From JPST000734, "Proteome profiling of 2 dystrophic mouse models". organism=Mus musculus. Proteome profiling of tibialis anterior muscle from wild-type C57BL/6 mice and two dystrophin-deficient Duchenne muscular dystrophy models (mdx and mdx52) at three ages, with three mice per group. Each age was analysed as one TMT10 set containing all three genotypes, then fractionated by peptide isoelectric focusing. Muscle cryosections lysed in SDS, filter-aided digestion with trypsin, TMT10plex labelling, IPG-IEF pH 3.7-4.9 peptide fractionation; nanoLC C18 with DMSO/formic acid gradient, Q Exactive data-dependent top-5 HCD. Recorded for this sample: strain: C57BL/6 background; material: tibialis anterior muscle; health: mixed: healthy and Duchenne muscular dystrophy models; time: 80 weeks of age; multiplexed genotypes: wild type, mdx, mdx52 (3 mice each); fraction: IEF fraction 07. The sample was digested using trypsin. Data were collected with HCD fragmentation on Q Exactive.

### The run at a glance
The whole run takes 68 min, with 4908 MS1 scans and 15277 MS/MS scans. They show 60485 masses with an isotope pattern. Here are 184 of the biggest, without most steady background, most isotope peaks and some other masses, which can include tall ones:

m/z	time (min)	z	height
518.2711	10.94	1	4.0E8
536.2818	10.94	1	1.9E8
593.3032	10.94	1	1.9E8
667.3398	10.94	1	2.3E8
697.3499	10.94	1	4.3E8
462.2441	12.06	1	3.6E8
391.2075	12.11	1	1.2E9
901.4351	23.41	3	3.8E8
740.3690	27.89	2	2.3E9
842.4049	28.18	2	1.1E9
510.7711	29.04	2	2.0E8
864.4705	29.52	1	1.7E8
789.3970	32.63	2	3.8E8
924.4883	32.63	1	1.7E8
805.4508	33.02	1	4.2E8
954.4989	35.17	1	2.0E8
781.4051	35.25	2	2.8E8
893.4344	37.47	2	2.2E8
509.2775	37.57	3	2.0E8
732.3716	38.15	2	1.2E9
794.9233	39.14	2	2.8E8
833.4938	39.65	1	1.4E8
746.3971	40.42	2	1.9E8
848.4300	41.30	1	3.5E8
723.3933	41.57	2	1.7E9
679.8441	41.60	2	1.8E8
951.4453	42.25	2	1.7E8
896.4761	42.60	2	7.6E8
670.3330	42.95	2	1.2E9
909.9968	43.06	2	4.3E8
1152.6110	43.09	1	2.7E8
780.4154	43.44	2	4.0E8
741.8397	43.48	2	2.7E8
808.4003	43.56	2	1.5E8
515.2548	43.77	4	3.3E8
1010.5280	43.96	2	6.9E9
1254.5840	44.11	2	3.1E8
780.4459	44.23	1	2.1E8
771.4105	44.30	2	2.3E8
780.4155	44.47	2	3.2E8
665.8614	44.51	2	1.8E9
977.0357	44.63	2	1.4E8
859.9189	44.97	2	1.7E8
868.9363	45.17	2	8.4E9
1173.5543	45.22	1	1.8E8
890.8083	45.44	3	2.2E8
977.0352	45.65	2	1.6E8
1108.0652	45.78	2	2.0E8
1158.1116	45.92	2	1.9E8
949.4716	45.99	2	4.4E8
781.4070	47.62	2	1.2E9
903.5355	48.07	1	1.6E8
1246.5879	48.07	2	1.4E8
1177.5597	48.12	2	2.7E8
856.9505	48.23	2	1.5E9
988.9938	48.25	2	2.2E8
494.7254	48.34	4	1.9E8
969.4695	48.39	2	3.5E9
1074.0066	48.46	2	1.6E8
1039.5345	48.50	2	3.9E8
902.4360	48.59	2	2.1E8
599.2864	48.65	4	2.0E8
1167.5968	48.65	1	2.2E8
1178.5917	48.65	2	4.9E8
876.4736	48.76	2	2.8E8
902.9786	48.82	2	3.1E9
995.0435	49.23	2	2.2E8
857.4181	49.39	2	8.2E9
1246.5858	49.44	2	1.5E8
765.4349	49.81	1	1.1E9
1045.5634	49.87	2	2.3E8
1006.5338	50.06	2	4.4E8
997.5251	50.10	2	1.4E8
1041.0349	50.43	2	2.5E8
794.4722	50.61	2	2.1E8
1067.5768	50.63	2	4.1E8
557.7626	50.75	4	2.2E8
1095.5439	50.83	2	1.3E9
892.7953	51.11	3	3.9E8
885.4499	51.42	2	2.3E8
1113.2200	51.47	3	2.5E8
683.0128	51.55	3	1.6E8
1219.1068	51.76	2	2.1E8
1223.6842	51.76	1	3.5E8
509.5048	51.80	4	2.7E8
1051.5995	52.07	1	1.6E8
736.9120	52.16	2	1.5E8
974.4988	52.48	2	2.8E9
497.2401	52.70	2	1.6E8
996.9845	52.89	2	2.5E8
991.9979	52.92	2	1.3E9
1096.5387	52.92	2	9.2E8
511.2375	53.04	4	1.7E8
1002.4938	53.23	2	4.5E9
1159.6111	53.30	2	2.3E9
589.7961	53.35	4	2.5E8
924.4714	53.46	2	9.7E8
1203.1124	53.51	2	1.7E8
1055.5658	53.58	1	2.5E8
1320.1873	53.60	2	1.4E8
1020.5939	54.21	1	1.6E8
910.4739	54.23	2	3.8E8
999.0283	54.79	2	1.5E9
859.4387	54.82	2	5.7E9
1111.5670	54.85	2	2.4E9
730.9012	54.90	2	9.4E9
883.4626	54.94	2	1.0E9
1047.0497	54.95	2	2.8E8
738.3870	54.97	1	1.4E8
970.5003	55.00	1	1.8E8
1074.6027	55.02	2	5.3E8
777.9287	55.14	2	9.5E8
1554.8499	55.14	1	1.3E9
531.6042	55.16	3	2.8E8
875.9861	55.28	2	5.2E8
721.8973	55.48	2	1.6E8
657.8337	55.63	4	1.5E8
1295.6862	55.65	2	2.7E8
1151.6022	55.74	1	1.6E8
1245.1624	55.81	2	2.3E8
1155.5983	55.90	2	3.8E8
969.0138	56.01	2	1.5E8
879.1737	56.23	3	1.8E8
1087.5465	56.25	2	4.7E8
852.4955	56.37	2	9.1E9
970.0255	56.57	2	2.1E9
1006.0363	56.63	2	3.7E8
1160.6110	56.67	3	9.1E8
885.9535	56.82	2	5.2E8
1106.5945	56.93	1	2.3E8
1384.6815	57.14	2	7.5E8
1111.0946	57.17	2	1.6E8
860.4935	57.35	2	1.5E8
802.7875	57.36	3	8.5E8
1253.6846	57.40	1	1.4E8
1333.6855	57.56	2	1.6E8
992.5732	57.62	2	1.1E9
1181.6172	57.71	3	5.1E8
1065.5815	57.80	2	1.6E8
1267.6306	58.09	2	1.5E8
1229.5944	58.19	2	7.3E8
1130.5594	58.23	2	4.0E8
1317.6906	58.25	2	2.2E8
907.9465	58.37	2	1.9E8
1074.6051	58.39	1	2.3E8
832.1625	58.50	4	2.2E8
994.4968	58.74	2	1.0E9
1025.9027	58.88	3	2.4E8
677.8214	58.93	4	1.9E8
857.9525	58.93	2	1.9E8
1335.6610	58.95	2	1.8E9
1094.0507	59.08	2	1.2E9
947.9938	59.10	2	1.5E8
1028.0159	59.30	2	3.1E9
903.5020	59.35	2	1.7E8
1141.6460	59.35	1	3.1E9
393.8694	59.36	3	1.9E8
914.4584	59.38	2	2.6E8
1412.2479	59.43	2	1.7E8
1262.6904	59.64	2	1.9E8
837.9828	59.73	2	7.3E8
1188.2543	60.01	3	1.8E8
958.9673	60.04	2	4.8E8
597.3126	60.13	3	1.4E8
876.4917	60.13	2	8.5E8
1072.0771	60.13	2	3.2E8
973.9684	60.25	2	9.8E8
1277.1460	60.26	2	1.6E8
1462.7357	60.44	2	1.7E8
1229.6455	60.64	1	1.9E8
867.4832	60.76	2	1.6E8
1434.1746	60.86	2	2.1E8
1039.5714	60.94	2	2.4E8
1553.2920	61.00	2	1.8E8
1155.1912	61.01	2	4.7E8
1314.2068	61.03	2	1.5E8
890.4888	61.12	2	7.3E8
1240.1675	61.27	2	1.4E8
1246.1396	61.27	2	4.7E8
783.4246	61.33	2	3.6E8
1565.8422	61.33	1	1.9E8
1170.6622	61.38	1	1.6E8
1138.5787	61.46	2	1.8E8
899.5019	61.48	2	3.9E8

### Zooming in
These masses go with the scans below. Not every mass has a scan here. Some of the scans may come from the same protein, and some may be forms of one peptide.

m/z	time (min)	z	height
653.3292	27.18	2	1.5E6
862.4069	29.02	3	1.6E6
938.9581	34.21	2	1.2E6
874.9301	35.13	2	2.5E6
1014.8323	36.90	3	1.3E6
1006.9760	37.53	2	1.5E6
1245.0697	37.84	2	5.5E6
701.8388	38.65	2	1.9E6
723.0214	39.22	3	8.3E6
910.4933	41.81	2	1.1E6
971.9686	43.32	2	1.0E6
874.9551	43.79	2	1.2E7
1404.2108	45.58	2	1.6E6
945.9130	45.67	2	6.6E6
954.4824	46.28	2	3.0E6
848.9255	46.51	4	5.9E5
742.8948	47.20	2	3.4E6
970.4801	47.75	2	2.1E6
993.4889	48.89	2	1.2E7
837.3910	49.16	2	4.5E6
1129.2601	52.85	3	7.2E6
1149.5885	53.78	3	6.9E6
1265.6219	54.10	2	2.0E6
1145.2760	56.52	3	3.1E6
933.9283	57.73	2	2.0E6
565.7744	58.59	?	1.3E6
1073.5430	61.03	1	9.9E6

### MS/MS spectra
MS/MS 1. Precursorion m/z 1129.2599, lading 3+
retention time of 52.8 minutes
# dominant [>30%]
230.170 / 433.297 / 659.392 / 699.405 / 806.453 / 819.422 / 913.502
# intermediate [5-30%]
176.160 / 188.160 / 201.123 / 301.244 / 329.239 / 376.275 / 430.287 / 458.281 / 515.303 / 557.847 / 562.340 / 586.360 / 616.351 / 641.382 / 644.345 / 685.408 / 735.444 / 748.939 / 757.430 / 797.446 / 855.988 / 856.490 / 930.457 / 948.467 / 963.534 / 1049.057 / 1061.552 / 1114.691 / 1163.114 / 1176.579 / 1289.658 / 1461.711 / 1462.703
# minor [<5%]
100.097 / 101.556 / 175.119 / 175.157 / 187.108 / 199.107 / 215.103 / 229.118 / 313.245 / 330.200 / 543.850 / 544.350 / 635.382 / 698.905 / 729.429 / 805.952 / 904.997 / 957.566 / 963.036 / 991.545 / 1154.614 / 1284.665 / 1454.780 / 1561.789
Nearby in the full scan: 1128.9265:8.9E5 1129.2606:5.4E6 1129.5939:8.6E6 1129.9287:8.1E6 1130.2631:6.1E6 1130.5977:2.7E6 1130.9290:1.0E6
Peak annotations:
ion	m/z
y1	376.275
y2	433.297
y3	562.340
y4	659.392
y4++	330.200
y5	819.422
y6	948.467
y7	1061.552
y8	1176.579
y9	1289.658
y11	1461.711
b1	329.239
b2	458.281
b3	515.303
b4	644.345
b5	757.430
b6	1114.691
b6++	557.847
b7++	586.360
b9++	699.405
b10++	748.939
b11++	806.453
b12++	855.988
b13++	913.502
b14++	963.036
b15++	991.545
b16++	1049.057
b18++	1163.114
y4-H2O	641.382
y6-H2O	930.457
b11-H2O++	797.446
a1	301.244
a2	430.287
a4	616.351
a5	729.429
int. VD-CO	187.108
int. EV-CO	201.123
int. VD	215.103
int. EV	229.118
intact tag	230.170
b12++ iso1	856.490
b14++ iso1	963.534
y11 iso1	1462.703
Peptide: [TMT6plex]-VEGELK[TMT6plex]GPEVDVDVGDIDIEC[Carbamidomethyl]PEGK[TMT6plex]
Conf.: 99%
Protein: AHNAK nucleoprotein (Ahnak, E9Q616)

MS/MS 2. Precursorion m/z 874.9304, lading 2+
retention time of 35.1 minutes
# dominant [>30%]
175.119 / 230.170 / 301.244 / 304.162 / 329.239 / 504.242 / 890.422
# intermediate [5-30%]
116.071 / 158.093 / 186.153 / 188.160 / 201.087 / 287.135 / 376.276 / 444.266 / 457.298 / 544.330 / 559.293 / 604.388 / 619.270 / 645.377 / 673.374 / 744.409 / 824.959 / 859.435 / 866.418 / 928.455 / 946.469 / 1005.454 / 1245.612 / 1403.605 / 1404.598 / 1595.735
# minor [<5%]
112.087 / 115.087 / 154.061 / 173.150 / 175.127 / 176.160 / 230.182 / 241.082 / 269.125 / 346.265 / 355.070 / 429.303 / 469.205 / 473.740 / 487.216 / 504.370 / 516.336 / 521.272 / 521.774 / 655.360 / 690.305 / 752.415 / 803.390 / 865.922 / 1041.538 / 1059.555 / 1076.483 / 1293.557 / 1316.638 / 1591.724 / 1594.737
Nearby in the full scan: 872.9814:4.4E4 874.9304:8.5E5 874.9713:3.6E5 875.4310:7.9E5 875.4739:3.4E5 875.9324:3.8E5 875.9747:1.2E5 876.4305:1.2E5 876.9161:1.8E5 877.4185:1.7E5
Peak annotations:
ion	m/z
y1	175.119
y2	304.162
y4	504.242
y5	619.270
y6	690.305
y7	803.390
y8	890.422
y9	1005.454
y10	1076.483
b1	329.239
b2	457.298
b3	544.330
b4	673.374
b5	744.409
b6	859.435
b7	946.469
b8	1059.555
b10	1245.612
y1-NH3	158.093
y2-NH3	287.135
y4-NH3	487.216
y13-NH3	1403.605
b4-H2O	655.360
b7-H2O	928.455
b8-H2O	1041.538
a1	301.244
a2	429.303
a3	516.336
a4	645.377
p-H2O++	865.922
p-NH3++	866.418
int. EA	201.087
R-NH3 immonium	112.087
intact tag	230.170
y13-NH3 iso1	1404.598
Peptide: [TMT6plex]-VQSEADSLADAEER
Conf.: 99%
Protein: Myosin-1 (Myh1, Q5SX40) (or a close relative)

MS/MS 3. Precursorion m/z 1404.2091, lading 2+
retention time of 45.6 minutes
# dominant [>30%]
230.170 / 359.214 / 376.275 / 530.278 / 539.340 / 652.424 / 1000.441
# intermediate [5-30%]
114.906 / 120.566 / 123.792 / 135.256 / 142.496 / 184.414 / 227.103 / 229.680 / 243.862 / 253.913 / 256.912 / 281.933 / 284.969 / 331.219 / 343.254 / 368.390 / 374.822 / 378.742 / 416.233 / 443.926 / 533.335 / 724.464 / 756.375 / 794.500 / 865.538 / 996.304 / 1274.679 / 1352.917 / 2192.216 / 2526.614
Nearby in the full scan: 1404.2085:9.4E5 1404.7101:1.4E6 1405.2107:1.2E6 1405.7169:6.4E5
Peak annotations:
ion	m/z
y1	376.275
y2	539.340
y3	652.424
y5	794.500
y6	865.538
b1	359.214
b2	416.233
b3	530.278
b5	756.375
b7	1000.441
a1	331.219
int. PE	227.103
intact tag	230.170
Peptide: [TMT6plex]-EGNPEEDITADQTNAQAAALYK[TMT6plex]
Conf.: 90%
Protein: Macrophage-capping protein (Capg, Q99LB4)

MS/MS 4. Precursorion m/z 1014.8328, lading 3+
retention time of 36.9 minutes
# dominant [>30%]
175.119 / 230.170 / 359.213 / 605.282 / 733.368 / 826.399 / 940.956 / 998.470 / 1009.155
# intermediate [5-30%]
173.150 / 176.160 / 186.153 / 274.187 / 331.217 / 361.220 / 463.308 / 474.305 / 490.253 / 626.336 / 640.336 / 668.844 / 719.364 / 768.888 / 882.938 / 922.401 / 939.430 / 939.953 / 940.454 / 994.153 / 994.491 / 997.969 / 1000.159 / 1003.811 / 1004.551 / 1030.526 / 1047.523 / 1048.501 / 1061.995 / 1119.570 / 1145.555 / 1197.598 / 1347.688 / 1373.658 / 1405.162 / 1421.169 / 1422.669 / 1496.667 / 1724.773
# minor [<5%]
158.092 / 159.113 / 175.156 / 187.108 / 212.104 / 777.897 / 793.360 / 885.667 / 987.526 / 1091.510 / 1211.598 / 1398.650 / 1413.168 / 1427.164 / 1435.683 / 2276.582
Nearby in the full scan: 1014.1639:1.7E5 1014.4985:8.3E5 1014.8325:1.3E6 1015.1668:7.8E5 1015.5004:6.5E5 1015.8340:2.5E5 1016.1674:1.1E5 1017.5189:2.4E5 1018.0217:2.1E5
Peak annotations:
ion	m/z
y1	175.119
y2	274.187
y3	361.220
y4	474.305
b1	359.213
b2	490.253
b3	605.282
b5	793.360
b6	922.401
b7++	640.336
b8++	668.844
b9++	733.368
b10++	768.888
b11++	826.399
b12++	882.938
b13++	940.454
b14++	997.969
b15++	1061.995
y1-NH3	158.092
y9-NH3	1030.526
y10-NH3	1145.555
y12-NH3	1373.658
a1	331.217
int. SV-CO	159.113
int. SV	187.108
intact tag	230.170
b13++ iso1	940.956
b14++ iso1	998.470
Peptide: [TMT6plex]-EMDTSEK[TMT6plex]GEADLDDQSSN[Deamidated]RLSVR via the M+1 peak
Conf.: 70%
Runners-up: [TMT6plex]-EMDTSEK[TMT6plex]GEADLDDQ[Deamidated]SSNRLSVR via the M+1 peak (20%)
Protein: Protein phosphatase 1 regulatory subunit 12B (Ppp1r12b, Q8BG95)

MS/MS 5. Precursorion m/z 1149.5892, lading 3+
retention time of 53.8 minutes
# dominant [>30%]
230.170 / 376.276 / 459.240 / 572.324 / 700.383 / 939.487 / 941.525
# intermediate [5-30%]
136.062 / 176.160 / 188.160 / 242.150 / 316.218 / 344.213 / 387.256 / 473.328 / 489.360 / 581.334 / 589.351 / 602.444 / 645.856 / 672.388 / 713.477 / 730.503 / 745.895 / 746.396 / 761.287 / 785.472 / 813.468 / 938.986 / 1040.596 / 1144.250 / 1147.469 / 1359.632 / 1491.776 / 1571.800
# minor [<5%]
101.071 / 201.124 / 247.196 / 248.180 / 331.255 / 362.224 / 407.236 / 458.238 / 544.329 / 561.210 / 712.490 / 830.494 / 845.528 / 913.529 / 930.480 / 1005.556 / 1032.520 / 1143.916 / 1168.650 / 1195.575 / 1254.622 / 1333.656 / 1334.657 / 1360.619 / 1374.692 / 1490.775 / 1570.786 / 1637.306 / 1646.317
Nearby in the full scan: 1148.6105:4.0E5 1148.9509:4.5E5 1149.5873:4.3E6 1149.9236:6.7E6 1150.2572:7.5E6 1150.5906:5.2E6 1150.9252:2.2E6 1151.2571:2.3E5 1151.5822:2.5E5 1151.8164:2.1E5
Peak annotations:
ion	m/z
y1	376.276
y2	489.360
y3	602.444
y4	730.503
y5	845.528
y6	1005.556
y7++	581.334
y8++	645.856
y10	1490.775
y10++	745.895
y14++	938.986
b1	344.213
b2	459.240
b3	572.324
b4	700.383
b5	813.468
b6	941.525
b7	1040.596
b8	1168.650
b12	1570.786
y4-H2O	712.490
y4-NH3	713.477
y14-NH3++	930.480
y19-NH3++	1195.575
a1	316.218
a3	544.329
a4	672.388
a5	785.472
a6	913.529
p-NH3+++	1143.916
int. SL	201.124
int. LQ	242.150
int. ERC[Carbamidomethyl]D	561.210
Q immonium	101.071
intact tag	230.170
y10++ iso1	746.396
y14++ iso1	939.487
p-NH3+++ iso1	1144.250
y10 iso1	1491.776
b12 iso1	1571.800
Peptide: [TMT6plex]-NDLQLQVQSEADSLADAEERC[Carbamidomethyl]DQLIK[TMT6plex]
Conf.: 99%
Protein: Myosin-1 (Myh1, Q5SX40)

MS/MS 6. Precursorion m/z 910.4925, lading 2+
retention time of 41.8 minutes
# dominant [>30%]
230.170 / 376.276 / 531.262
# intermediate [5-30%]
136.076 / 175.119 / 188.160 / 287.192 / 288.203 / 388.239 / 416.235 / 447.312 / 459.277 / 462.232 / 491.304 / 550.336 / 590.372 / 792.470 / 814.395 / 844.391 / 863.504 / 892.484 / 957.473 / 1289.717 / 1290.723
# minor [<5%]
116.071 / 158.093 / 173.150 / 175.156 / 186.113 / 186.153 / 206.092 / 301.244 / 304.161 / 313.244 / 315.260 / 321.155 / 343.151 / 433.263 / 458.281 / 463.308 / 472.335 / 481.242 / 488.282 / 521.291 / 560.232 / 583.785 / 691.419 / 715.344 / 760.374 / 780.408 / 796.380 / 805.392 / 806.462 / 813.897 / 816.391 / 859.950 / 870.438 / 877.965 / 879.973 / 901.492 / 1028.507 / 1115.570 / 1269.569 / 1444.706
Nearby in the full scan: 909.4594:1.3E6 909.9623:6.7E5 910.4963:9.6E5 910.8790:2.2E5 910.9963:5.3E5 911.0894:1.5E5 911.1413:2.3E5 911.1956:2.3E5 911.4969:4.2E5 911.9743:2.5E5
Peak annotations:
ion	m/z
y1	376.276
y2	491.304
y3	590.372
y4	691.419
y5	792.470
y6	863.504
y10	1289.717
b1	287.192
b2	416.235
b3	531.262
b5	715.344
b6	844.391
b7	957.473
b8	1028.507
b12	1444.706
a2	388.239
a6	816.391
p-H2O++	901.492
intact tag	230.170
y10 iso1	1290.723
Peptide: [TMT6plex]-GEDPSELATTVDK[TMT6plex]
Conf.: 99%
Protein: LEM domain-containing protein 2 (Lemd2, Q6DVA0)

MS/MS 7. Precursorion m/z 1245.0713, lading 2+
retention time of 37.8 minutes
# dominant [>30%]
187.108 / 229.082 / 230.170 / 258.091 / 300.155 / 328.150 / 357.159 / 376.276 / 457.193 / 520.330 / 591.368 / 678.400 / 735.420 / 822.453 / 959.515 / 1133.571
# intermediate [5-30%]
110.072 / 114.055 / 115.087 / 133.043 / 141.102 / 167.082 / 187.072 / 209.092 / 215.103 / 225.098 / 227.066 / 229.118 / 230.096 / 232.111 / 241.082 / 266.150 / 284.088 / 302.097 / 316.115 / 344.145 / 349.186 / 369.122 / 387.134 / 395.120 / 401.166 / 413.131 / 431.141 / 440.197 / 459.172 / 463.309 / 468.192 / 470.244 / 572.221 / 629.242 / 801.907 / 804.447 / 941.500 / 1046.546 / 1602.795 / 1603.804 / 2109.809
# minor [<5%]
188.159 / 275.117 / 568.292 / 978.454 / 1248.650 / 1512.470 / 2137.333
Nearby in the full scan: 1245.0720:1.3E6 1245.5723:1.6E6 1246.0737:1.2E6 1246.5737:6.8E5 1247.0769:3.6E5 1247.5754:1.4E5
Peak annotations:
ion	m/z
y1	376.276
y2	463.309
y3	520.330
y4	591.368
y5	678.400
y6	735.420
y7	822.453
y8	959.515
y9	1046.546
y10	1133.571
y14++	801.907
b1	114.055
b2	229.082
b3	328.150
b4	457.193
b5	572.221
b6	629.242
y7-H2O	804.447
y8-H2O	941.500
a3	300.155
int. GE	187.072
int. DV-CO	187.108
int. DV	215.103
int. SH	225.098
int. VE	229.118
int. PC[Carbamidomethyl]-CO	230.096
int. PC[Carbamidomethyl]	258.091
int. EDG-H2O	284.088
int. EDG	302.097
int. GEE	316.115
int. DVE	344.145
int. PC[Carbamidomethyl]V	357.159
int. EPC[Carbamidomethyl]-H2O	369.122
int. EPC[Carbamidomethyl]	387.134
int. VEDG	401.166
int. EDGE	431.141
int. DVED	459.172
int. PC[Carbamidomethyl]VL	470.244
H immonium	110.072
C(cam) immonium	133.043
intact tag	230.170
Peptide: [Acetyl]-ADVEDGEEPC[Carbamidomethyl]VLSSHSGSAGSK[TMT6plex]
Conf.: 99%
Protein: RING-box protein 2 (Rnf7, Q9WTZ1)

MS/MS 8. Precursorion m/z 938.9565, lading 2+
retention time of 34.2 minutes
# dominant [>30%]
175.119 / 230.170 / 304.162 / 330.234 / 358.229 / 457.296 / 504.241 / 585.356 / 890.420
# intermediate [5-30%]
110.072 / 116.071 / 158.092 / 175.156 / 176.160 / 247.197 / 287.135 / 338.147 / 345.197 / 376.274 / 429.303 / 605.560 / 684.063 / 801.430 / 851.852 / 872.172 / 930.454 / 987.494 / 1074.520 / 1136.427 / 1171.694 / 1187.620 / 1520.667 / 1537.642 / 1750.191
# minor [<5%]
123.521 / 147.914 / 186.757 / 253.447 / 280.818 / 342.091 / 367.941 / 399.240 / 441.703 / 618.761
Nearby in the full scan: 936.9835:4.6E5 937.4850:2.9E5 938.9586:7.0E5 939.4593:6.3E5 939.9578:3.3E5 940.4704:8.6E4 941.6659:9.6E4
Relative to scan 2, the neutral mass is about 128.05 Da heavier. Recurring here: that scan's y1, y2, y4 and y8. Shifted by that mass: that scan's b1 to 457.296 (b2 here), b2 to 585.356 (b3 here), b4 to 801.430 (b5 here), b6 to 987.494 (b7 here), b7 to 1074.520 (b8 here).
Peak annotations:
ion	m/z
y1	175.119
y2	304.162
y4	504.241
y8	890.420
b1	358.229
b2	457.296
b3	585.356
b5	801.430
b7	987.494
b8	1074.520
b9	1187.620
y1-NH3	158.092
y2-NH3	287.135
a1	330.234
a2	429.303
intact tag	230.170
Peptide: [TMT6plex]-QVQSEADSLADAEER
Conf.: 99%
Protein: Myosin-1 (Myh1, Q5SX40) (or a close relative)

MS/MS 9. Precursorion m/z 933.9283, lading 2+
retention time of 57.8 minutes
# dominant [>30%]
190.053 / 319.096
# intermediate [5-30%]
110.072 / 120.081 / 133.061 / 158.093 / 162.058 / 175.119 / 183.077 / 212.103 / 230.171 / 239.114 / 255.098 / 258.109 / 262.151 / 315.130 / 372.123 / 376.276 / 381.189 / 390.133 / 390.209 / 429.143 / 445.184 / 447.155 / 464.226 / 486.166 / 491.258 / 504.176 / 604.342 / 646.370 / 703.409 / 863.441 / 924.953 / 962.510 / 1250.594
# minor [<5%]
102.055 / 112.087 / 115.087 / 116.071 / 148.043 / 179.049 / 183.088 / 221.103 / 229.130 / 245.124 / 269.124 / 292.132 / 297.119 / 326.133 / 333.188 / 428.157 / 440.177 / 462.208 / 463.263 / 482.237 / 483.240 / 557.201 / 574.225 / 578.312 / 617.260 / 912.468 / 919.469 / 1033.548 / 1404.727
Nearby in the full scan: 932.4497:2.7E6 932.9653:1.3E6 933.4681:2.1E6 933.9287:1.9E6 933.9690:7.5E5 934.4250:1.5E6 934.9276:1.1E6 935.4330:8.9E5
Peak annotations:
ion	m/z
y1	175.119
y2	262.151
y3	333.188
y4	390.209
y5	491.258
y6	604.342
y7	703.409
y8	863.441
y9	962.510
y10	1033.548
y12	1250.594
b1	190.053
b2	319.096
b3	390.133
b4	447.155
b5	504.176
b6	617.260
y1-NH3	158.093
y2-NH3	245.124
b2-CH4SO	255.098
b3-CH4SO	326.133
b3-H2O	372.123
b4-H2O	429.143
b5-CH4SO	440.177
b5-H2O	486.166
a1	162.058
int. EAG	258.109
int. EAGG	315.130
E immonium	102.055
R-NH3 immonium	112.087
Peptide: [Acetyl]-M[Oxidation]EAGGLGC[Carbamidomethyl]AVC[Carbamidomethyl]VLTGASR
Conf.: 99%
Protein: Sepiapterin reductase (Spr, Q91XH5)

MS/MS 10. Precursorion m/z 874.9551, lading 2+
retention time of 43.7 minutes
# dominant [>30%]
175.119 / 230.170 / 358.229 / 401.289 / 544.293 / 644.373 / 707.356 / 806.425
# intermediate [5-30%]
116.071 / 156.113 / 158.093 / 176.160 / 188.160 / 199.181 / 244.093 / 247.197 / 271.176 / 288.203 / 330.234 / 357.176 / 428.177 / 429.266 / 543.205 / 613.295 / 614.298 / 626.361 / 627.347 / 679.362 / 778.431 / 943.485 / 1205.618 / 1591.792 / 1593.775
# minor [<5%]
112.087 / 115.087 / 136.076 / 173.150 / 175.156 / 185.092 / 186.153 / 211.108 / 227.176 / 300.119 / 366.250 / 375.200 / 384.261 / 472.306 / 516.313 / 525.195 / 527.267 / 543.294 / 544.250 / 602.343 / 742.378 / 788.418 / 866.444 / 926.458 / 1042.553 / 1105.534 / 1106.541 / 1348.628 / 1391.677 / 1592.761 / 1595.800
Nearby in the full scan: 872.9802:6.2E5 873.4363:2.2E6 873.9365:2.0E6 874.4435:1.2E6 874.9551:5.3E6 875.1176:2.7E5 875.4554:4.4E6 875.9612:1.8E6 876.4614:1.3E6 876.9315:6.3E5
Peak annotations:
ion	m/z
y1	175.119
y2	288.203
y3	401.289
y4	516.313
y5	644.373
y8	943.485
y9	1042.553
y10	1205.618
y12	1391.677
b1	358.229
b2	429.266
b3	544.293
b4	707.356
b5	806.425
b8	1105.534
b10	1348.628
y1-NH3	158.093
y2-NH3	271.176
y3-NH3	384.261
y5-H2O	626.361
y5-NH3	627.347
y6-NH3	742.378
y8-NH3	926.458
b3-NH3	527.267
b5-H2O	788.418
a1	330.234
a4	679.362
a5	778.431
p-NH3++	866.444
int. PS	185.092
int. LL-CO	199.181
int. LL	227.176
int. DQ	244.093
int. PSD	300.119
int. QDL	357.176
int. PSDQ	428.177
int. PSDQD	543.205
R-NH3 immonium	112.087
Y immonium	136.076
intact tag	230.170
b8 iso1	1106.541
Peptide: [TMT6plex]-QADYVPSDQDLLR
Conf.: 99%
Protein: Guanine nucleotide-binding protein G(s) subunit alpha isoforms XLas (Gnas, Q6R0H7)

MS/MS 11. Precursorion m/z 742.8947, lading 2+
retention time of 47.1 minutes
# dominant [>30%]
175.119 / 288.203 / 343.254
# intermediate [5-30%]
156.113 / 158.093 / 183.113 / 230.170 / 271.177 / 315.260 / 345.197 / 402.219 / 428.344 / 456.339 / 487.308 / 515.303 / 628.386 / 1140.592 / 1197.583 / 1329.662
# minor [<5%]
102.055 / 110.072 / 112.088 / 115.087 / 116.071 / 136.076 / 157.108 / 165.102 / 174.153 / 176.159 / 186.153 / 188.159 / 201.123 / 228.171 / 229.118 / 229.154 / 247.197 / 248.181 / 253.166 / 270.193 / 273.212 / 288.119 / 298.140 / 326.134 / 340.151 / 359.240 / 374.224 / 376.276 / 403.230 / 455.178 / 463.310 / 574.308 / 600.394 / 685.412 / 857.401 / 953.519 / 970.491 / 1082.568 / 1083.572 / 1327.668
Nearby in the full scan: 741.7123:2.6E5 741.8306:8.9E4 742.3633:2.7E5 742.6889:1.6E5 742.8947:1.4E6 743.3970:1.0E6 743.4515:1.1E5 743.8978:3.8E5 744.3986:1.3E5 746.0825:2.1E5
Peak annotations:
ion	m/z
y1	376.276
y2	463.310
y6	970.491
y7	1083.572
y8	1140.592
b1	345.197
b2	402.219
b3	515.303
a2	374.224
a3	487.308
intact tag	230.170
Peptide: [TMT6plex]-DGLC[Carbamidomethyl]M[Oxidation]SLSK[TMT6plex]
Conf.: 50%
Protein: Killer cell lectin-like receptor 7 (Klra7, Q60654), if the peptide is right

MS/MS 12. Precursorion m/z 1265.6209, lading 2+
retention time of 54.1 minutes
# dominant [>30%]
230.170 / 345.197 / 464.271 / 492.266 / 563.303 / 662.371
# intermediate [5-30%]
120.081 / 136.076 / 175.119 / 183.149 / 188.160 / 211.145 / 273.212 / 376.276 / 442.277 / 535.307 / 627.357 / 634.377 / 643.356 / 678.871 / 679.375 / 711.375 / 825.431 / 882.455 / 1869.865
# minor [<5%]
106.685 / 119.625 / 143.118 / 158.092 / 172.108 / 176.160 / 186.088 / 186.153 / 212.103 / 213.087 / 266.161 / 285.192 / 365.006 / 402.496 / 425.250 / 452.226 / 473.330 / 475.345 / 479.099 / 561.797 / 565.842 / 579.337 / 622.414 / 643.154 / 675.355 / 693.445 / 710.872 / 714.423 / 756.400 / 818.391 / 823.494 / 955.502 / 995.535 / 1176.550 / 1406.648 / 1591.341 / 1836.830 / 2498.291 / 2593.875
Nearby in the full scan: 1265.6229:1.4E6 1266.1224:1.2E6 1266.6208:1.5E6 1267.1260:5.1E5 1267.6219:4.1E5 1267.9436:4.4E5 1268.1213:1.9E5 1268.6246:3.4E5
Peak annotations:
ion	m/z
y1	175.119
y4	442.277
y6	627.357
y7	756.400
y12	1406.648
b1	345.197
b2	492.266
b3	563.303
b4	662.371
b5	825.431
b6	882.455
b7	995.535
y1-NH3	158.092
y4-NH3	425.250
a2	464.271
a3	535.307
a4	634.377
int. PL-CO	183.149
int. GQ	186.088
int. PL	211.145
F immonium	120.081
Y immonium	136.076
intact tag	230.170
Peptide: [TMT6plex]-DFAVYGLETEYQEEGQPLGR
Conf.: 99%
Protein: SUN domain-containing protein 1 (Sun1, Q9D666)

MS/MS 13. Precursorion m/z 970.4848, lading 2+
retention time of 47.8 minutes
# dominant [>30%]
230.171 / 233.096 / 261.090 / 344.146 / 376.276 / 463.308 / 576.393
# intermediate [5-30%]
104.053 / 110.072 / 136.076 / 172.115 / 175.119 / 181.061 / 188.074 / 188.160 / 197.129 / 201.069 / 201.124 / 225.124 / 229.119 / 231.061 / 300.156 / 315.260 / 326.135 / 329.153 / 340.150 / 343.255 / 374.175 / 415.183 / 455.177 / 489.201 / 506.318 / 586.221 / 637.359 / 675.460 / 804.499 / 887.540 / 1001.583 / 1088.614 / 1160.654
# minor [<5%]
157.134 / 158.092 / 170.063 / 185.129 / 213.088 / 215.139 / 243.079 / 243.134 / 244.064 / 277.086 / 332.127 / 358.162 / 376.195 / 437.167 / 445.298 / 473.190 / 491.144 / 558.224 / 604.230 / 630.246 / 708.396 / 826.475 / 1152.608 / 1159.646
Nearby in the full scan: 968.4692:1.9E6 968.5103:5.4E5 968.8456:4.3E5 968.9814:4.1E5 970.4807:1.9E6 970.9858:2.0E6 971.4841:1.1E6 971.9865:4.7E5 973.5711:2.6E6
Peak annotations:
ion	m/z
y1	376.276
y2	463.308
y3	576.393
y4	675.460
y5	804.499
y8	1152.608
b2	261.090
b3	374.175
b4	489.201
b5	604.230
y2-H2O	445.298
y6-CH4SO	887.540
y7-CH4SO	1001.583
y8-CH4SO	1088.614
y9-CH4SO	1159.646
b2-H2O	243.079
b5-H2O	586.221
a2	233.096
int. LA-CO	157.134
int. LA	185.129
int. IS	201.124
int. EI-CO	215.139
int. EI-H2O	225.124
int. ID	229.119
int. DD	231.061
int. EI	243.134
int. M[Oxidation]E	277.086
int. DLA	300.156
int. EID-H2O	340.150
int. IDD	344.146
int. EID	358.162
int. DDLA	415.183
int. EIDD	473.190
M immonium	104.053
intact tag	230.171
Peptide: MEIDDLASNM[Oxidation]EVISK[TMT6plex]
Conf.: 99%
Protein: Myosin-1 (Myh1, Q5SX40)

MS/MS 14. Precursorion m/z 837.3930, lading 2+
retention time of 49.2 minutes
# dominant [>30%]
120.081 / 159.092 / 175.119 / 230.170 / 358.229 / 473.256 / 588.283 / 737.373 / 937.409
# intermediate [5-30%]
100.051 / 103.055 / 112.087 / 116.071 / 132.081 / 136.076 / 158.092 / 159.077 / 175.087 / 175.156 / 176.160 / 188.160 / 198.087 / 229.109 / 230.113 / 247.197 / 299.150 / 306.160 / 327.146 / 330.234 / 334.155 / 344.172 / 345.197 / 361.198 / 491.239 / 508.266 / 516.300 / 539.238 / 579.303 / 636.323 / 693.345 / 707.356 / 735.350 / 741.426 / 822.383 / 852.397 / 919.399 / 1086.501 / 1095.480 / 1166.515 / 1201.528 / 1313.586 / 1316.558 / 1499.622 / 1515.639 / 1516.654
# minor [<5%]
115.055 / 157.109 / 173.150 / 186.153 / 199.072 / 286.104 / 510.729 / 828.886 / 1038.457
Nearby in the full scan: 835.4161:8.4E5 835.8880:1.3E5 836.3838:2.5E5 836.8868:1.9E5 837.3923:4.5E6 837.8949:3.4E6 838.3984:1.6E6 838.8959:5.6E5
Peak annotations:
ion	m/z
y1	175.119
y2	361.198
y3	508.266
y4	579.303
y5	636.323
y6	737.373
y7	852.397
y9	1086.501
y10	1201.528
y11	1316.558
b1	358.229
b2	473.256
b3	588.283
b4	735.350
b5	822.383
b6	937.409
b7	1038.457
b8	1095.480
b9	1166.515
b10	1313.586
y1-H2O	157.109
y1-NH3	158.092
y2-NH3	344.172
y3-NH3	491.239
b6-H2O	919.399
a1	330.234
a4	707.356
p-NH3++	828.886
int. TG	159.077
int. TGA	230.113
int. FW-CO	306.160
int. FW	334.155
R-NH3 immonium	112.087
F immonium	120.081
W immonium	159.092
intact tag	230.170
Peptide: [TMT6plex]-QDDFSDTGAFWR
Conf.: 99%
Protein: Angiotensin-converting enzyme (Ace, P09470)

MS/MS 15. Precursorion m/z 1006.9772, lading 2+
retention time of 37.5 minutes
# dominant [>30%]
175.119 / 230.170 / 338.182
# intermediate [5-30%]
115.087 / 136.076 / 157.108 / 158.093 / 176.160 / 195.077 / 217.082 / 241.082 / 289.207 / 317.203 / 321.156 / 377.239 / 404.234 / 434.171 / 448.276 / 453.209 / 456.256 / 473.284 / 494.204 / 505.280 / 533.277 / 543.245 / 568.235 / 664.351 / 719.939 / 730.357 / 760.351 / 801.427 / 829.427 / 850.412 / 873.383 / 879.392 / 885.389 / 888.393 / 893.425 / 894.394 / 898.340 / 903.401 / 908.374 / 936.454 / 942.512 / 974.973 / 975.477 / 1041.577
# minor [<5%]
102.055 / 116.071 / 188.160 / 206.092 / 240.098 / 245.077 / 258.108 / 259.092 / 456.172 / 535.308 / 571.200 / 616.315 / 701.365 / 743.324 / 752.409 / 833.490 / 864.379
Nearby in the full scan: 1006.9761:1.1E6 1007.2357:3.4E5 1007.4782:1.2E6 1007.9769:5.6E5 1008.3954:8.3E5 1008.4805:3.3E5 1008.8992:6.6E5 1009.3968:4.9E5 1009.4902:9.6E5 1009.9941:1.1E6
Peak annotations:
ion	m/z
y1	175.119
y2	338.182
y3	453.209
y4	568.235
y7	908.374
b1	317.203
b2	404.234
b3	533.277
b6	893.425
y1-H2O	157.108
y1-NH3	158.093
y2-NH3	321.156
b4-CH4SO	616.315
b5-CH4SO	730.357
b6-CH4SO	829.427
b7-CH4SO	942.512
b8-CH4SO	1041.577
a1	289.207
a3	505.280
p-CH4SO++	974.973
int. PQDD	456.172
int. PQDDD	571.200
E immonium	102.055
Y immonium	136.076
intact tag	230.170
p-CH4SO++ iso1	975.477
Peptide: [TMT6plex]-SSEM[Oxidation]NVLVPQDDDYR
Conf.: 99%
Protein: Adenylyl cyclase-associated protein 2 (Cap2, Q9CYT6)

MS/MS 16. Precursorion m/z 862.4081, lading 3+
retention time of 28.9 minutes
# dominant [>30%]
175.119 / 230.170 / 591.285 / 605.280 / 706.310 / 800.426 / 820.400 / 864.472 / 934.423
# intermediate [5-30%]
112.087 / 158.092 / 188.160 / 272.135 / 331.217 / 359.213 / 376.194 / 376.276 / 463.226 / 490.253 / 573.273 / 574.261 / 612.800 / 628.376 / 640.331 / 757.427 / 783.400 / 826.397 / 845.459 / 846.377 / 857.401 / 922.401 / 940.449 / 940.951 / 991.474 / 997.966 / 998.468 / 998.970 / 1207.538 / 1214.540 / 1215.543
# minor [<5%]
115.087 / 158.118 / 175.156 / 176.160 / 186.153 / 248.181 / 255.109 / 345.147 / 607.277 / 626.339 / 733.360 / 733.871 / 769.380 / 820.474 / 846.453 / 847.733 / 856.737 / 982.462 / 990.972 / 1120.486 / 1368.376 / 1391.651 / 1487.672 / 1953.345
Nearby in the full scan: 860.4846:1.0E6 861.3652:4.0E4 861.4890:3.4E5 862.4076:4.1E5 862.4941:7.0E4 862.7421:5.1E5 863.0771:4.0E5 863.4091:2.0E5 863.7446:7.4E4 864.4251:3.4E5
Peak annotations:
ion	m/z
y1	175.119
y3	376.194
y4	463.226
y5	591.285
y6	706.310
y8	934.423
y10	1120.486
y16++	990.972
b1	359.213
b2	490.253
b3	605.280
b6	922.401
b7++	640.331
b9++	733.360
b11++	826.397
b13++	940.449
b14++	997.966
y1-NH3	158.092
y2-NH3	272.135
y5-H2O	573.273
y5-NH3	574.261
y6-NH3++	345.147
y16-NH3++	982.462
a1	331.217
p-NH3+++	856.737
R-NH3 immonium	112.087
intact tag	230.170
b13++ iso1	940.951
y16++ iso1	991.474
b14++ iso1	998.468
b14++ iso2	998.970
Peptide: [TMT6plex]-EMDTSEK[TMT6plex]GEADLDDQSSNR
Conf.: 99%
Protein: Protein phosphatase 1 regulatory subunit 12B (Ppp1r12b, Q8BG95)

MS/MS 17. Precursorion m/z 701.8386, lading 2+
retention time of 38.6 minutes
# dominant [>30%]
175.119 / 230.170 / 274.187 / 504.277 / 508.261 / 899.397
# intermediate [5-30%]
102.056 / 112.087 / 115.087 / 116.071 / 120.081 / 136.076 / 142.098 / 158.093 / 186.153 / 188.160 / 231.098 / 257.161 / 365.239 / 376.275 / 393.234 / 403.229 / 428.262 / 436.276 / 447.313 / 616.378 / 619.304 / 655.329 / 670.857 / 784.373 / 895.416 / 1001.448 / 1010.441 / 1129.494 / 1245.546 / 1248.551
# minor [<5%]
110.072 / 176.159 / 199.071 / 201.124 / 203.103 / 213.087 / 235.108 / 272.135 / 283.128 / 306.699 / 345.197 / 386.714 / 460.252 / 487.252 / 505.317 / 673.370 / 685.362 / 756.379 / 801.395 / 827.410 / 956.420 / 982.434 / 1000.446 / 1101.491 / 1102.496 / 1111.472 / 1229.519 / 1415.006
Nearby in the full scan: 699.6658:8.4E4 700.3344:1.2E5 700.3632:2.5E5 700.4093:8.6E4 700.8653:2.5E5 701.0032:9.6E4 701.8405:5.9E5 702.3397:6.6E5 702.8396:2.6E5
Peak annotations:
ion	m/z
y1	175.119
y2	274.187
y3	403.229
y4	504.277
y5	619.304
y7	895.416
y8	1010.441
b1	393.234
b2	508.261
b3	655.329
b4	784.373
b5	899.397
b6	1000.446
b7	1129.494
y1-NH3	158.093
y2-NH3	257.161
y4-NH3	487.252
b6-H2O	982.434
b7-H2O	1111.472
a1	365.239
a4	756.379
a7	1101.491
int. TE-CO	203.103
int. TE-H2O	213.087
int. TE	231.098
E immonium	102.056
R-NH3 immonium	112.087
F immonium	120.081
Y immonium	136.076
intact tag	230.170
a7 iso1	1102.496
Peptide: [TMT6plex]-YDFEDTEVR
Conf.: 99%
Protein: Voltage-dependent L-type calcium channel subunit alpha-1S (Cacna1s, Q02789)

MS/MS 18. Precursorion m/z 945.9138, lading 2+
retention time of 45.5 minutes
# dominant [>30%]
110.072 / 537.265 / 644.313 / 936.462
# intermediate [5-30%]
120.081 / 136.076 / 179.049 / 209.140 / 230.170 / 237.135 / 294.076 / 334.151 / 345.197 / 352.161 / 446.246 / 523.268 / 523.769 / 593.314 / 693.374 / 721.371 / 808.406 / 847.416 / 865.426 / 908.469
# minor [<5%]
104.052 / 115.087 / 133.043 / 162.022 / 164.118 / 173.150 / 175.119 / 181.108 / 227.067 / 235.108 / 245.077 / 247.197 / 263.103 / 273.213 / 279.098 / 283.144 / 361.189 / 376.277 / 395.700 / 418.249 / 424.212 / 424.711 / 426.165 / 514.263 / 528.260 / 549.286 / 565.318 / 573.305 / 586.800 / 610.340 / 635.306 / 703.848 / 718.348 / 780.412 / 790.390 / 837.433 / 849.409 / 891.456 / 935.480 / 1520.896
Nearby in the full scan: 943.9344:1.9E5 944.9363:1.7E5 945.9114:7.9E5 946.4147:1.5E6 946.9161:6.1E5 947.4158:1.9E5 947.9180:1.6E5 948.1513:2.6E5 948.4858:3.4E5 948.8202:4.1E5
Peak annotations:
ion	m/z
y1	179.049
y2	294.076
b1	345.197
b2	446.246
b3	593.314
b4	721.371
b5	808.406
b6	865.426
b7	936.462
b8++	537.265
b9++	586.800
b10++	644.313
b5-H2O	790.390
b6-H2O	847.416
b8-H2O++	528.260
b10-H2O++	635.306
a2	418.249
a3	565.318
a4	693.374
a5	780.412
a6	837.433
a7	908.469
int. HV-CO	209.140
int. DF-CO	235.108
int. HV	237.135
int. DF	263.103
int. YD	279.098
int. HVD	352.161
int. DFY	426.165
H immonium	110.072
F immonium	120.081
C(cam) immonium	133.043
Y immonium	136.076
intact tag	230.170
Peptide: [TMT6plex]-DTFQSGAHVDFYDC[Carbamidomethyl]
Conf.: 99%
Protein: Sepiapterin reductase (Spr, Q91XH5)

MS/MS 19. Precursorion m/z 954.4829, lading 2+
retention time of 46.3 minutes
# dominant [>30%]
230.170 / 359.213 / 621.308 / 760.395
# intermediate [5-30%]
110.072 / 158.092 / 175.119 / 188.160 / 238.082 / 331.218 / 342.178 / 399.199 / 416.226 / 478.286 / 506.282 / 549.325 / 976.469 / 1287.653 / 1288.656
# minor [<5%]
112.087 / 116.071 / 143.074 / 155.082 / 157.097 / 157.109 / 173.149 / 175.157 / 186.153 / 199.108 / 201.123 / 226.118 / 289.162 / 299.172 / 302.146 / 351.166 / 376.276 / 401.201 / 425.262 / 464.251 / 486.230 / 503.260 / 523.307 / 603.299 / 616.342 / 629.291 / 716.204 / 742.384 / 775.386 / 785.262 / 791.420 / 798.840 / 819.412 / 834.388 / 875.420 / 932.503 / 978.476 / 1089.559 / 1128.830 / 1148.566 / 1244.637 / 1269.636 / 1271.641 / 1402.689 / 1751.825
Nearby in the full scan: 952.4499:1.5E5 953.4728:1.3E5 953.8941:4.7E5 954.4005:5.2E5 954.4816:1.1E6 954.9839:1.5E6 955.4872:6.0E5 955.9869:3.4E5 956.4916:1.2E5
Peak annotations:
ion	m/z
y1	175.119
y4	416.226
y5	503.260
y6	616.342
y8	760.395
y9	875.420
y10	976.469
y11	1089.559
y13	1287.653
y14	1402.689
y15++	775.386
b1	359.213
b2	506.282
b3	621.308
b5	819.412
b6	932.503
b8	1148.566
y1-H2O	157.109
y1-NH3	158.092
y3-NH3	342.178
y4-NH3	399.199
y5-NH3	486.230
y8-H2O	742.384
y13-H2O	1269.636
b3-H2O	603.299
a1	331.218
a2	478.286
a5	791.420
int. GP	155.082
int. PT	199.108
int. SL	201.123
R-NH3 immonium	112.087
intact tag	230.170
y13 iso1	1288.656
Peptide: [TMT6plex]-EFDPTITDGSLSGPSR
Conf.: 99%
Protein: Caldesmon 1 (Cald1, E9QA15)

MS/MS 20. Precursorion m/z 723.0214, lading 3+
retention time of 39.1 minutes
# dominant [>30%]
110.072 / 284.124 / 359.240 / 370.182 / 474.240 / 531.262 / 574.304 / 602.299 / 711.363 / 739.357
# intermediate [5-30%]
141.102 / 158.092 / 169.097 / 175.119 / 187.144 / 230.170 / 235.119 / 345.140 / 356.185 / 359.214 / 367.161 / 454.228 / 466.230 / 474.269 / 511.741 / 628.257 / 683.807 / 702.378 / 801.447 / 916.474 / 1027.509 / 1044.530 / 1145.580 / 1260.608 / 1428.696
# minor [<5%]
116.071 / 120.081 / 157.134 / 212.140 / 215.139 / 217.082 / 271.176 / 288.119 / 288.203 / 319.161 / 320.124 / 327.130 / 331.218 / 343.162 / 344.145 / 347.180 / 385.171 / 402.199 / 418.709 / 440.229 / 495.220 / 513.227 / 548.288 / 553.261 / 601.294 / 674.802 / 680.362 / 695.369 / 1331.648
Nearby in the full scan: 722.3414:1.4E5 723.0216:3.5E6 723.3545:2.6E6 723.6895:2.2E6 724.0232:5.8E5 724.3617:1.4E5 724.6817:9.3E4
Peak annotations:
ion	m/z
y1	175.119
y2	288.203
y3	359.240
y4	474.269
y6	702.378
y7	801.447
y8	916.474
y9	1044.530
y10	1145.580
y11	1260.608
y12	1331.648
y13	1428.696
b1	359.214
b2	474.240
b3	531.262
b4	602.299
b5	739.357
b5++	370.182
b6++	418.709
b7++	454.228
b8++	511.741
b11++	683.807
y1-NH3	158.092
y2-NH3	271.176
y9-NH3	1027.509
b9-H2O++	553.261
b11-H2O++	674.802
a1	331.218
a4	574.304
a5	711.363
int. PA-CO	141.102
int. PA	169.097
int. DT	217.082
int. HP	235.119
int. PAD	284.124
int. ADT	288.119
int. DTQ-H2O	327.130
int. QDV	343.162
int. VED	344.145
int. DTQ	345.140
int. PADT	385.171
int. PADTQ	513.227
int. PADTQD	628.257
H immonium	110.072
intact tag	230.170
Peptide: [TMT6plex]-EDGAHPADTQDVVEDALR
Conf.: 99%
Protein: Thioredoxin-related transmembrane protein 4 (Tmx4, Q8C0L0)

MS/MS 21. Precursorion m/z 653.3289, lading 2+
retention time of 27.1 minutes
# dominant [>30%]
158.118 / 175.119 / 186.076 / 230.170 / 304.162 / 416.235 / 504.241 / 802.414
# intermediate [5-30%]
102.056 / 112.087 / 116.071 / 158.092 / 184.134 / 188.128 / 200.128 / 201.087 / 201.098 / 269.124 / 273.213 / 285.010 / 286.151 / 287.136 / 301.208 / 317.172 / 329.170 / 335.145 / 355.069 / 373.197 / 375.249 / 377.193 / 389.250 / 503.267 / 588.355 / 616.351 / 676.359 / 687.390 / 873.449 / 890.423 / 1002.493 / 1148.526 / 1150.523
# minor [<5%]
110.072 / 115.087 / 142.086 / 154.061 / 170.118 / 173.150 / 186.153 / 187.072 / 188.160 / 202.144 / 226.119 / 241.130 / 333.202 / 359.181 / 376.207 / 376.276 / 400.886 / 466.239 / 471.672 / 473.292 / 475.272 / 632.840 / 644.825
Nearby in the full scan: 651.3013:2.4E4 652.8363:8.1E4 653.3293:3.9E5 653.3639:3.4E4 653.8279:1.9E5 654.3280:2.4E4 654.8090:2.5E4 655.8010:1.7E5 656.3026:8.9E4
Relative to scan 2, this peptide measures about 443.20 Da lighter. Recurring here: that scan's y1, y2, y4 and y8. Moved by the same mass: that scan's b5 to 301.208 (b1 here), b6 to 416.235 (b2 here), b7 to 503.267 (b3 here), b8 to 616.351 (b4 here), b10 to 802.414 (b6 here).
Peak annotations:
ion	m/z
y1	175.119
y2	304.162
y4	504.241
y8	890.423
b1	301.208
b2	416.235
b3	503.267
b4	616.351
b5	687.390
b6	802.414
b7	873.449
b8	1002.493
y1-NH3	158.092
y2-H2O	286.151
y2-NH3	287.136
a1	273.213
a3	475.272
a4	588.355
int. AD	187.072
int. AE	201.087
E immonium	102.056
R-NH3 immonium	112.087
intact tag	230.170
Peptide: [TMT6plex]-ADSLADAEER
Conf.: 99%
Protein: Myosin-1 (Myh1, Q5SX40) (or a close relative)

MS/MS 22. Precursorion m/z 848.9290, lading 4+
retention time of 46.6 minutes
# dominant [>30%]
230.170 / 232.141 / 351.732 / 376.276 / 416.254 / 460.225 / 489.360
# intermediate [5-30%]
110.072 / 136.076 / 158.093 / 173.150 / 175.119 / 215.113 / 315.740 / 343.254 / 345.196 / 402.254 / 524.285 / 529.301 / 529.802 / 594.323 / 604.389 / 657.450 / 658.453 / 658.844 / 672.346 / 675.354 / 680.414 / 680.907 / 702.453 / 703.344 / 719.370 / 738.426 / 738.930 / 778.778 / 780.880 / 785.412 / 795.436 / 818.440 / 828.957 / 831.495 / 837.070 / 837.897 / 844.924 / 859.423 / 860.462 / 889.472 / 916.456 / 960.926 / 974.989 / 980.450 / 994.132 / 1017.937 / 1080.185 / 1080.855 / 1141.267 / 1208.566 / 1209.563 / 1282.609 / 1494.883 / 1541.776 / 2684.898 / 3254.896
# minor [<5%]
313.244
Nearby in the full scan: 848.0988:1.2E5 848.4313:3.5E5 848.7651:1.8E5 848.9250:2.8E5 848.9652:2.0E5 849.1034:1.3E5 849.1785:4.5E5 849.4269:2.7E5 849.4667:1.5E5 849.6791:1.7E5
Peak annotations:
ion	m/z
y1	175.119
y2	232.141
y7	719.370
y8	818.440
y9	889.472
y11++	680.414
y13++	795.436
y16++	974.989
b2	702.453
b2++	351.732
b3	831.495
b3++	416.254
b5++	529.301
b10++	837.897
y1-NH3	158.093
y2-NH3	215.113
intact tag	230.170
b5++ iso1	529.802
Peptide: [TMT6plex]-K[TMT6plex]DEPEEEEDDEDDLK[TMT6plex]AVATSLDGR
Conf.: 99%
Protein: Serine/threonine-protein kinase WNK2 (Wnk2, Q3UH66)

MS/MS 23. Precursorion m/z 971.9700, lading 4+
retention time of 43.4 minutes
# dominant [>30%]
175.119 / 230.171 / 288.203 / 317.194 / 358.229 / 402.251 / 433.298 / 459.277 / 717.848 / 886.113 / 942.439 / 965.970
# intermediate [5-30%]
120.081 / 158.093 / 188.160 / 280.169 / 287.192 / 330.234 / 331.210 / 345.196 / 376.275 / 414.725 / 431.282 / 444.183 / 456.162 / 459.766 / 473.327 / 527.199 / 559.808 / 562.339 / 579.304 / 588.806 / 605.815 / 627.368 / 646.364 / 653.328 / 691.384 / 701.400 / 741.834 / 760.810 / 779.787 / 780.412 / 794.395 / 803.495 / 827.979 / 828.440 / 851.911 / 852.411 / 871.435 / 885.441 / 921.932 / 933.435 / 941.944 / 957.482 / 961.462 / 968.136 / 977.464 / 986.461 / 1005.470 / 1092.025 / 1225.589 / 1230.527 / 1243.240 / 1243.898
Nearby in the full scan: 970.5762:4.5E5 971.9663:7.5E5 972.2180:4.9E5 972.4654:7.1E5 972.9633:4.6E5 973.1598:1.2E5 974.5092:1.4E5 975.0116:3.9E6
Peak annotations:
ion	m/z
y1	175.119
y3	317.194
y5	803.495
y5++	402.251
y6++	459.766
y8++	588.806
y9++	653.328
y10++	717.848
y15++	977.464
y19+++	885.441
b1	287.192
b2	358.229
b3	459.277
b5	627.368
b7	871.435
b8	986.461
b10	1230.527
b11++	794.395
b12++	851.911
b14++	965.970
b19++	1225.589
y1-NH3	158.093
a2	330.234
a3	431.282
int. DK[TMT6plex]DI	701.400
F immonium	120.081
intact tag	230.171
b12++ iso1	852.411
Peptide: [TMT6plex]-GATPAEDDEDK[TMT6plex]DIDLFGSDEEEEDK[TMT6plex]EAAR via the M+1 peak
Conf.: 99%
Protein: Elongation factor 1-delta (Eef1d, P57776)

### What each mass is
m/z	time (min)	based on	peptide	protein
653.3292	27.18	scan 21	[TMT6plex]-ADSLADAEER	Myh1 (or a close relative)
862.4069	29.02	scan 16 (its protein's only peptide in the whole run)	[TMT6plex]-EMDTSEK[TMT6plex]GEADLDDQSSNR	Ppp1r12b (rests on one peptide)
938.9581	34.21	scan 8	[TMT6plex]-QVQSEADSLADAEER	Myh1 (or a close relative)
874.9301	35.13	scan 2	[TMT6plex]-VQSEADSLADAEER	Myh1 (or a close relative)
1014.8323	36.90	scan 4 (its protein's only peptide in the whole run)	[TMT6plex]-EMDTSEK[TMT6plex]GEADLDDQSSN[Deamidated]RLSVR via the M+1 peak (uncertain)	Ppp1r12b (rests on one peptide)
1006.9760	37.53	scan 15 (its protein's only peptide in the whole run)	[TMT6plex]-SSEM[Oxidation]NVLVPQDDDYR	Cap2 (rests on one peptide)
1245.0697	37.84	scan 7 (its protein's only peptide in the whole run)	[Acetyl]-ADVEDGEEPC[Carbamidomethyl]VLSSHSGSAGSK[TMT6plex]	Rnf7 (rests on one peptide)
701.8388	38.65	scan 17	[TMT6plex]-YDFEDTEVR	Cacna1s
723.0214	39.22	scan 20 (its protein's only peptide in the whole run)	[TMT6plex]-EDGAHPADTQDVVEDALR	Tmx4 (rests on one peptide)
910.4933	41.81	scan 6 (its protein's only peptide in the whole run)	[TMT6plex]-GEDPSELATTVDK[TMT6plex]	Lemd2 (rests on one peptide)
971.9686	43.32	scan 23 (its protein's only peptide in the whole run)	[TMT6plex]-GATPAEDDEDK[TMT6plex]DIDLFGSDEEEEDK[TMT6plex]EAAR via the M+1 peak	Eef1d (rests on one peptide)
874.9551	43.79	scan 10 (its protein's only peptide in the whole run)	[TMT6plex]-QADYVPSDQDLLR	Gnas (rests on one peptide)
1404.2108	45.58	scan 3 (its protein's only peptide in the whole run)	[TMT6plex]-EGNPEEDITADQTNAQAAALYK[TMT6plex]	Capg (rests on one peptide)
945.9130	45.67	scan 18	[TMT6plex]-DTFQSGAHVDFYDC[Carbamidomethyl]	Spr
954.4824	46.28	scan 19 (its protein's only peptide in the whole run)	[TMT6plex]-EFDPTITDGSLSGPSR	Cald1 (rests on one peptide)
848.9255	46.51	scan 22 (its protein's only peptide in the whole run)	[TMT6plex]-K[TMT6plex]DEPEEEEDDEDDLK[TMT6plex]AVATSLDGR	Wnk2 (rests on one peptide)
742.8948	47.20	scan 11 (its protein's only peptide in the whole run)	[TMT6plex]-DGLC[Carbamidomethyl]M[Oxidation]SLSK[TMT6plex] (uncertain)	Klra7, if the peptide is right (rests on one peptide)
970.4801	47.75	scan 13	MEIDDLASNM[Oxidation]EVISK[TMT6plex]	Myh1
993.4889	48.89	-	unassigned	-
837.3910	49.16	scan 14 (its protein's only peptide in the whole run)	[TMT6plex]-QDDFSDTGAFWR	Ace (rests on one peptide)
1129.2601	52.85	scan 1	[TMT6plex]-VEGELK[TMT6plex]GPEVDVDVGDIDIEC[Carbamidomethyl]PEGK[TMT6plex]	Ahnak
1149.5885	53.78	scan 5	[TMT6plex]-NDLQLQVQSEADSLADAEERC[Carbamidomethyl]DQLIK[TMT6plex]	Myh1
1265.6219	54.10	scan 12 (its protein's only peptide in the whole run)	[TMT6plex]-DFAVYGLETEYQEEGQPLGR	Sun1 (rests on one peptide)
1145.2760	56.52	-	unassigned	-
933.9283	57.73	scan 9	[Acetyl]-M[Oxidation]EAGGLGC[Carbamidomethyl]AVC[Carbamidomethyl]VLTGASR	Spr
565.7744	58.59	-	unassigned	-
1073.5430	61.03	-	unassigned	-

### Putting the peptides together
- Scans 2, 5, 8, 13 and 21: 5 peptides of Myosin-1 (Myh1, Q5SX40). These scans cover residues 892-917 and 1233-1247 of its 1942 residues. 3 of the peptides could also come from a close relative.
- Scans 4 and 16: 2 peptides of Protein phosphatase 1 regulatory subunit 12B (Ppp1r12b, Q8BG95). These scans cover residues 768-790 of its 976 residues.
- Scans 9 and 18: 2 peptides of Sepiapterin reductase (Spr, Q91XH5). These scans cover residues 1-18 and 249-262 of its 262 residues.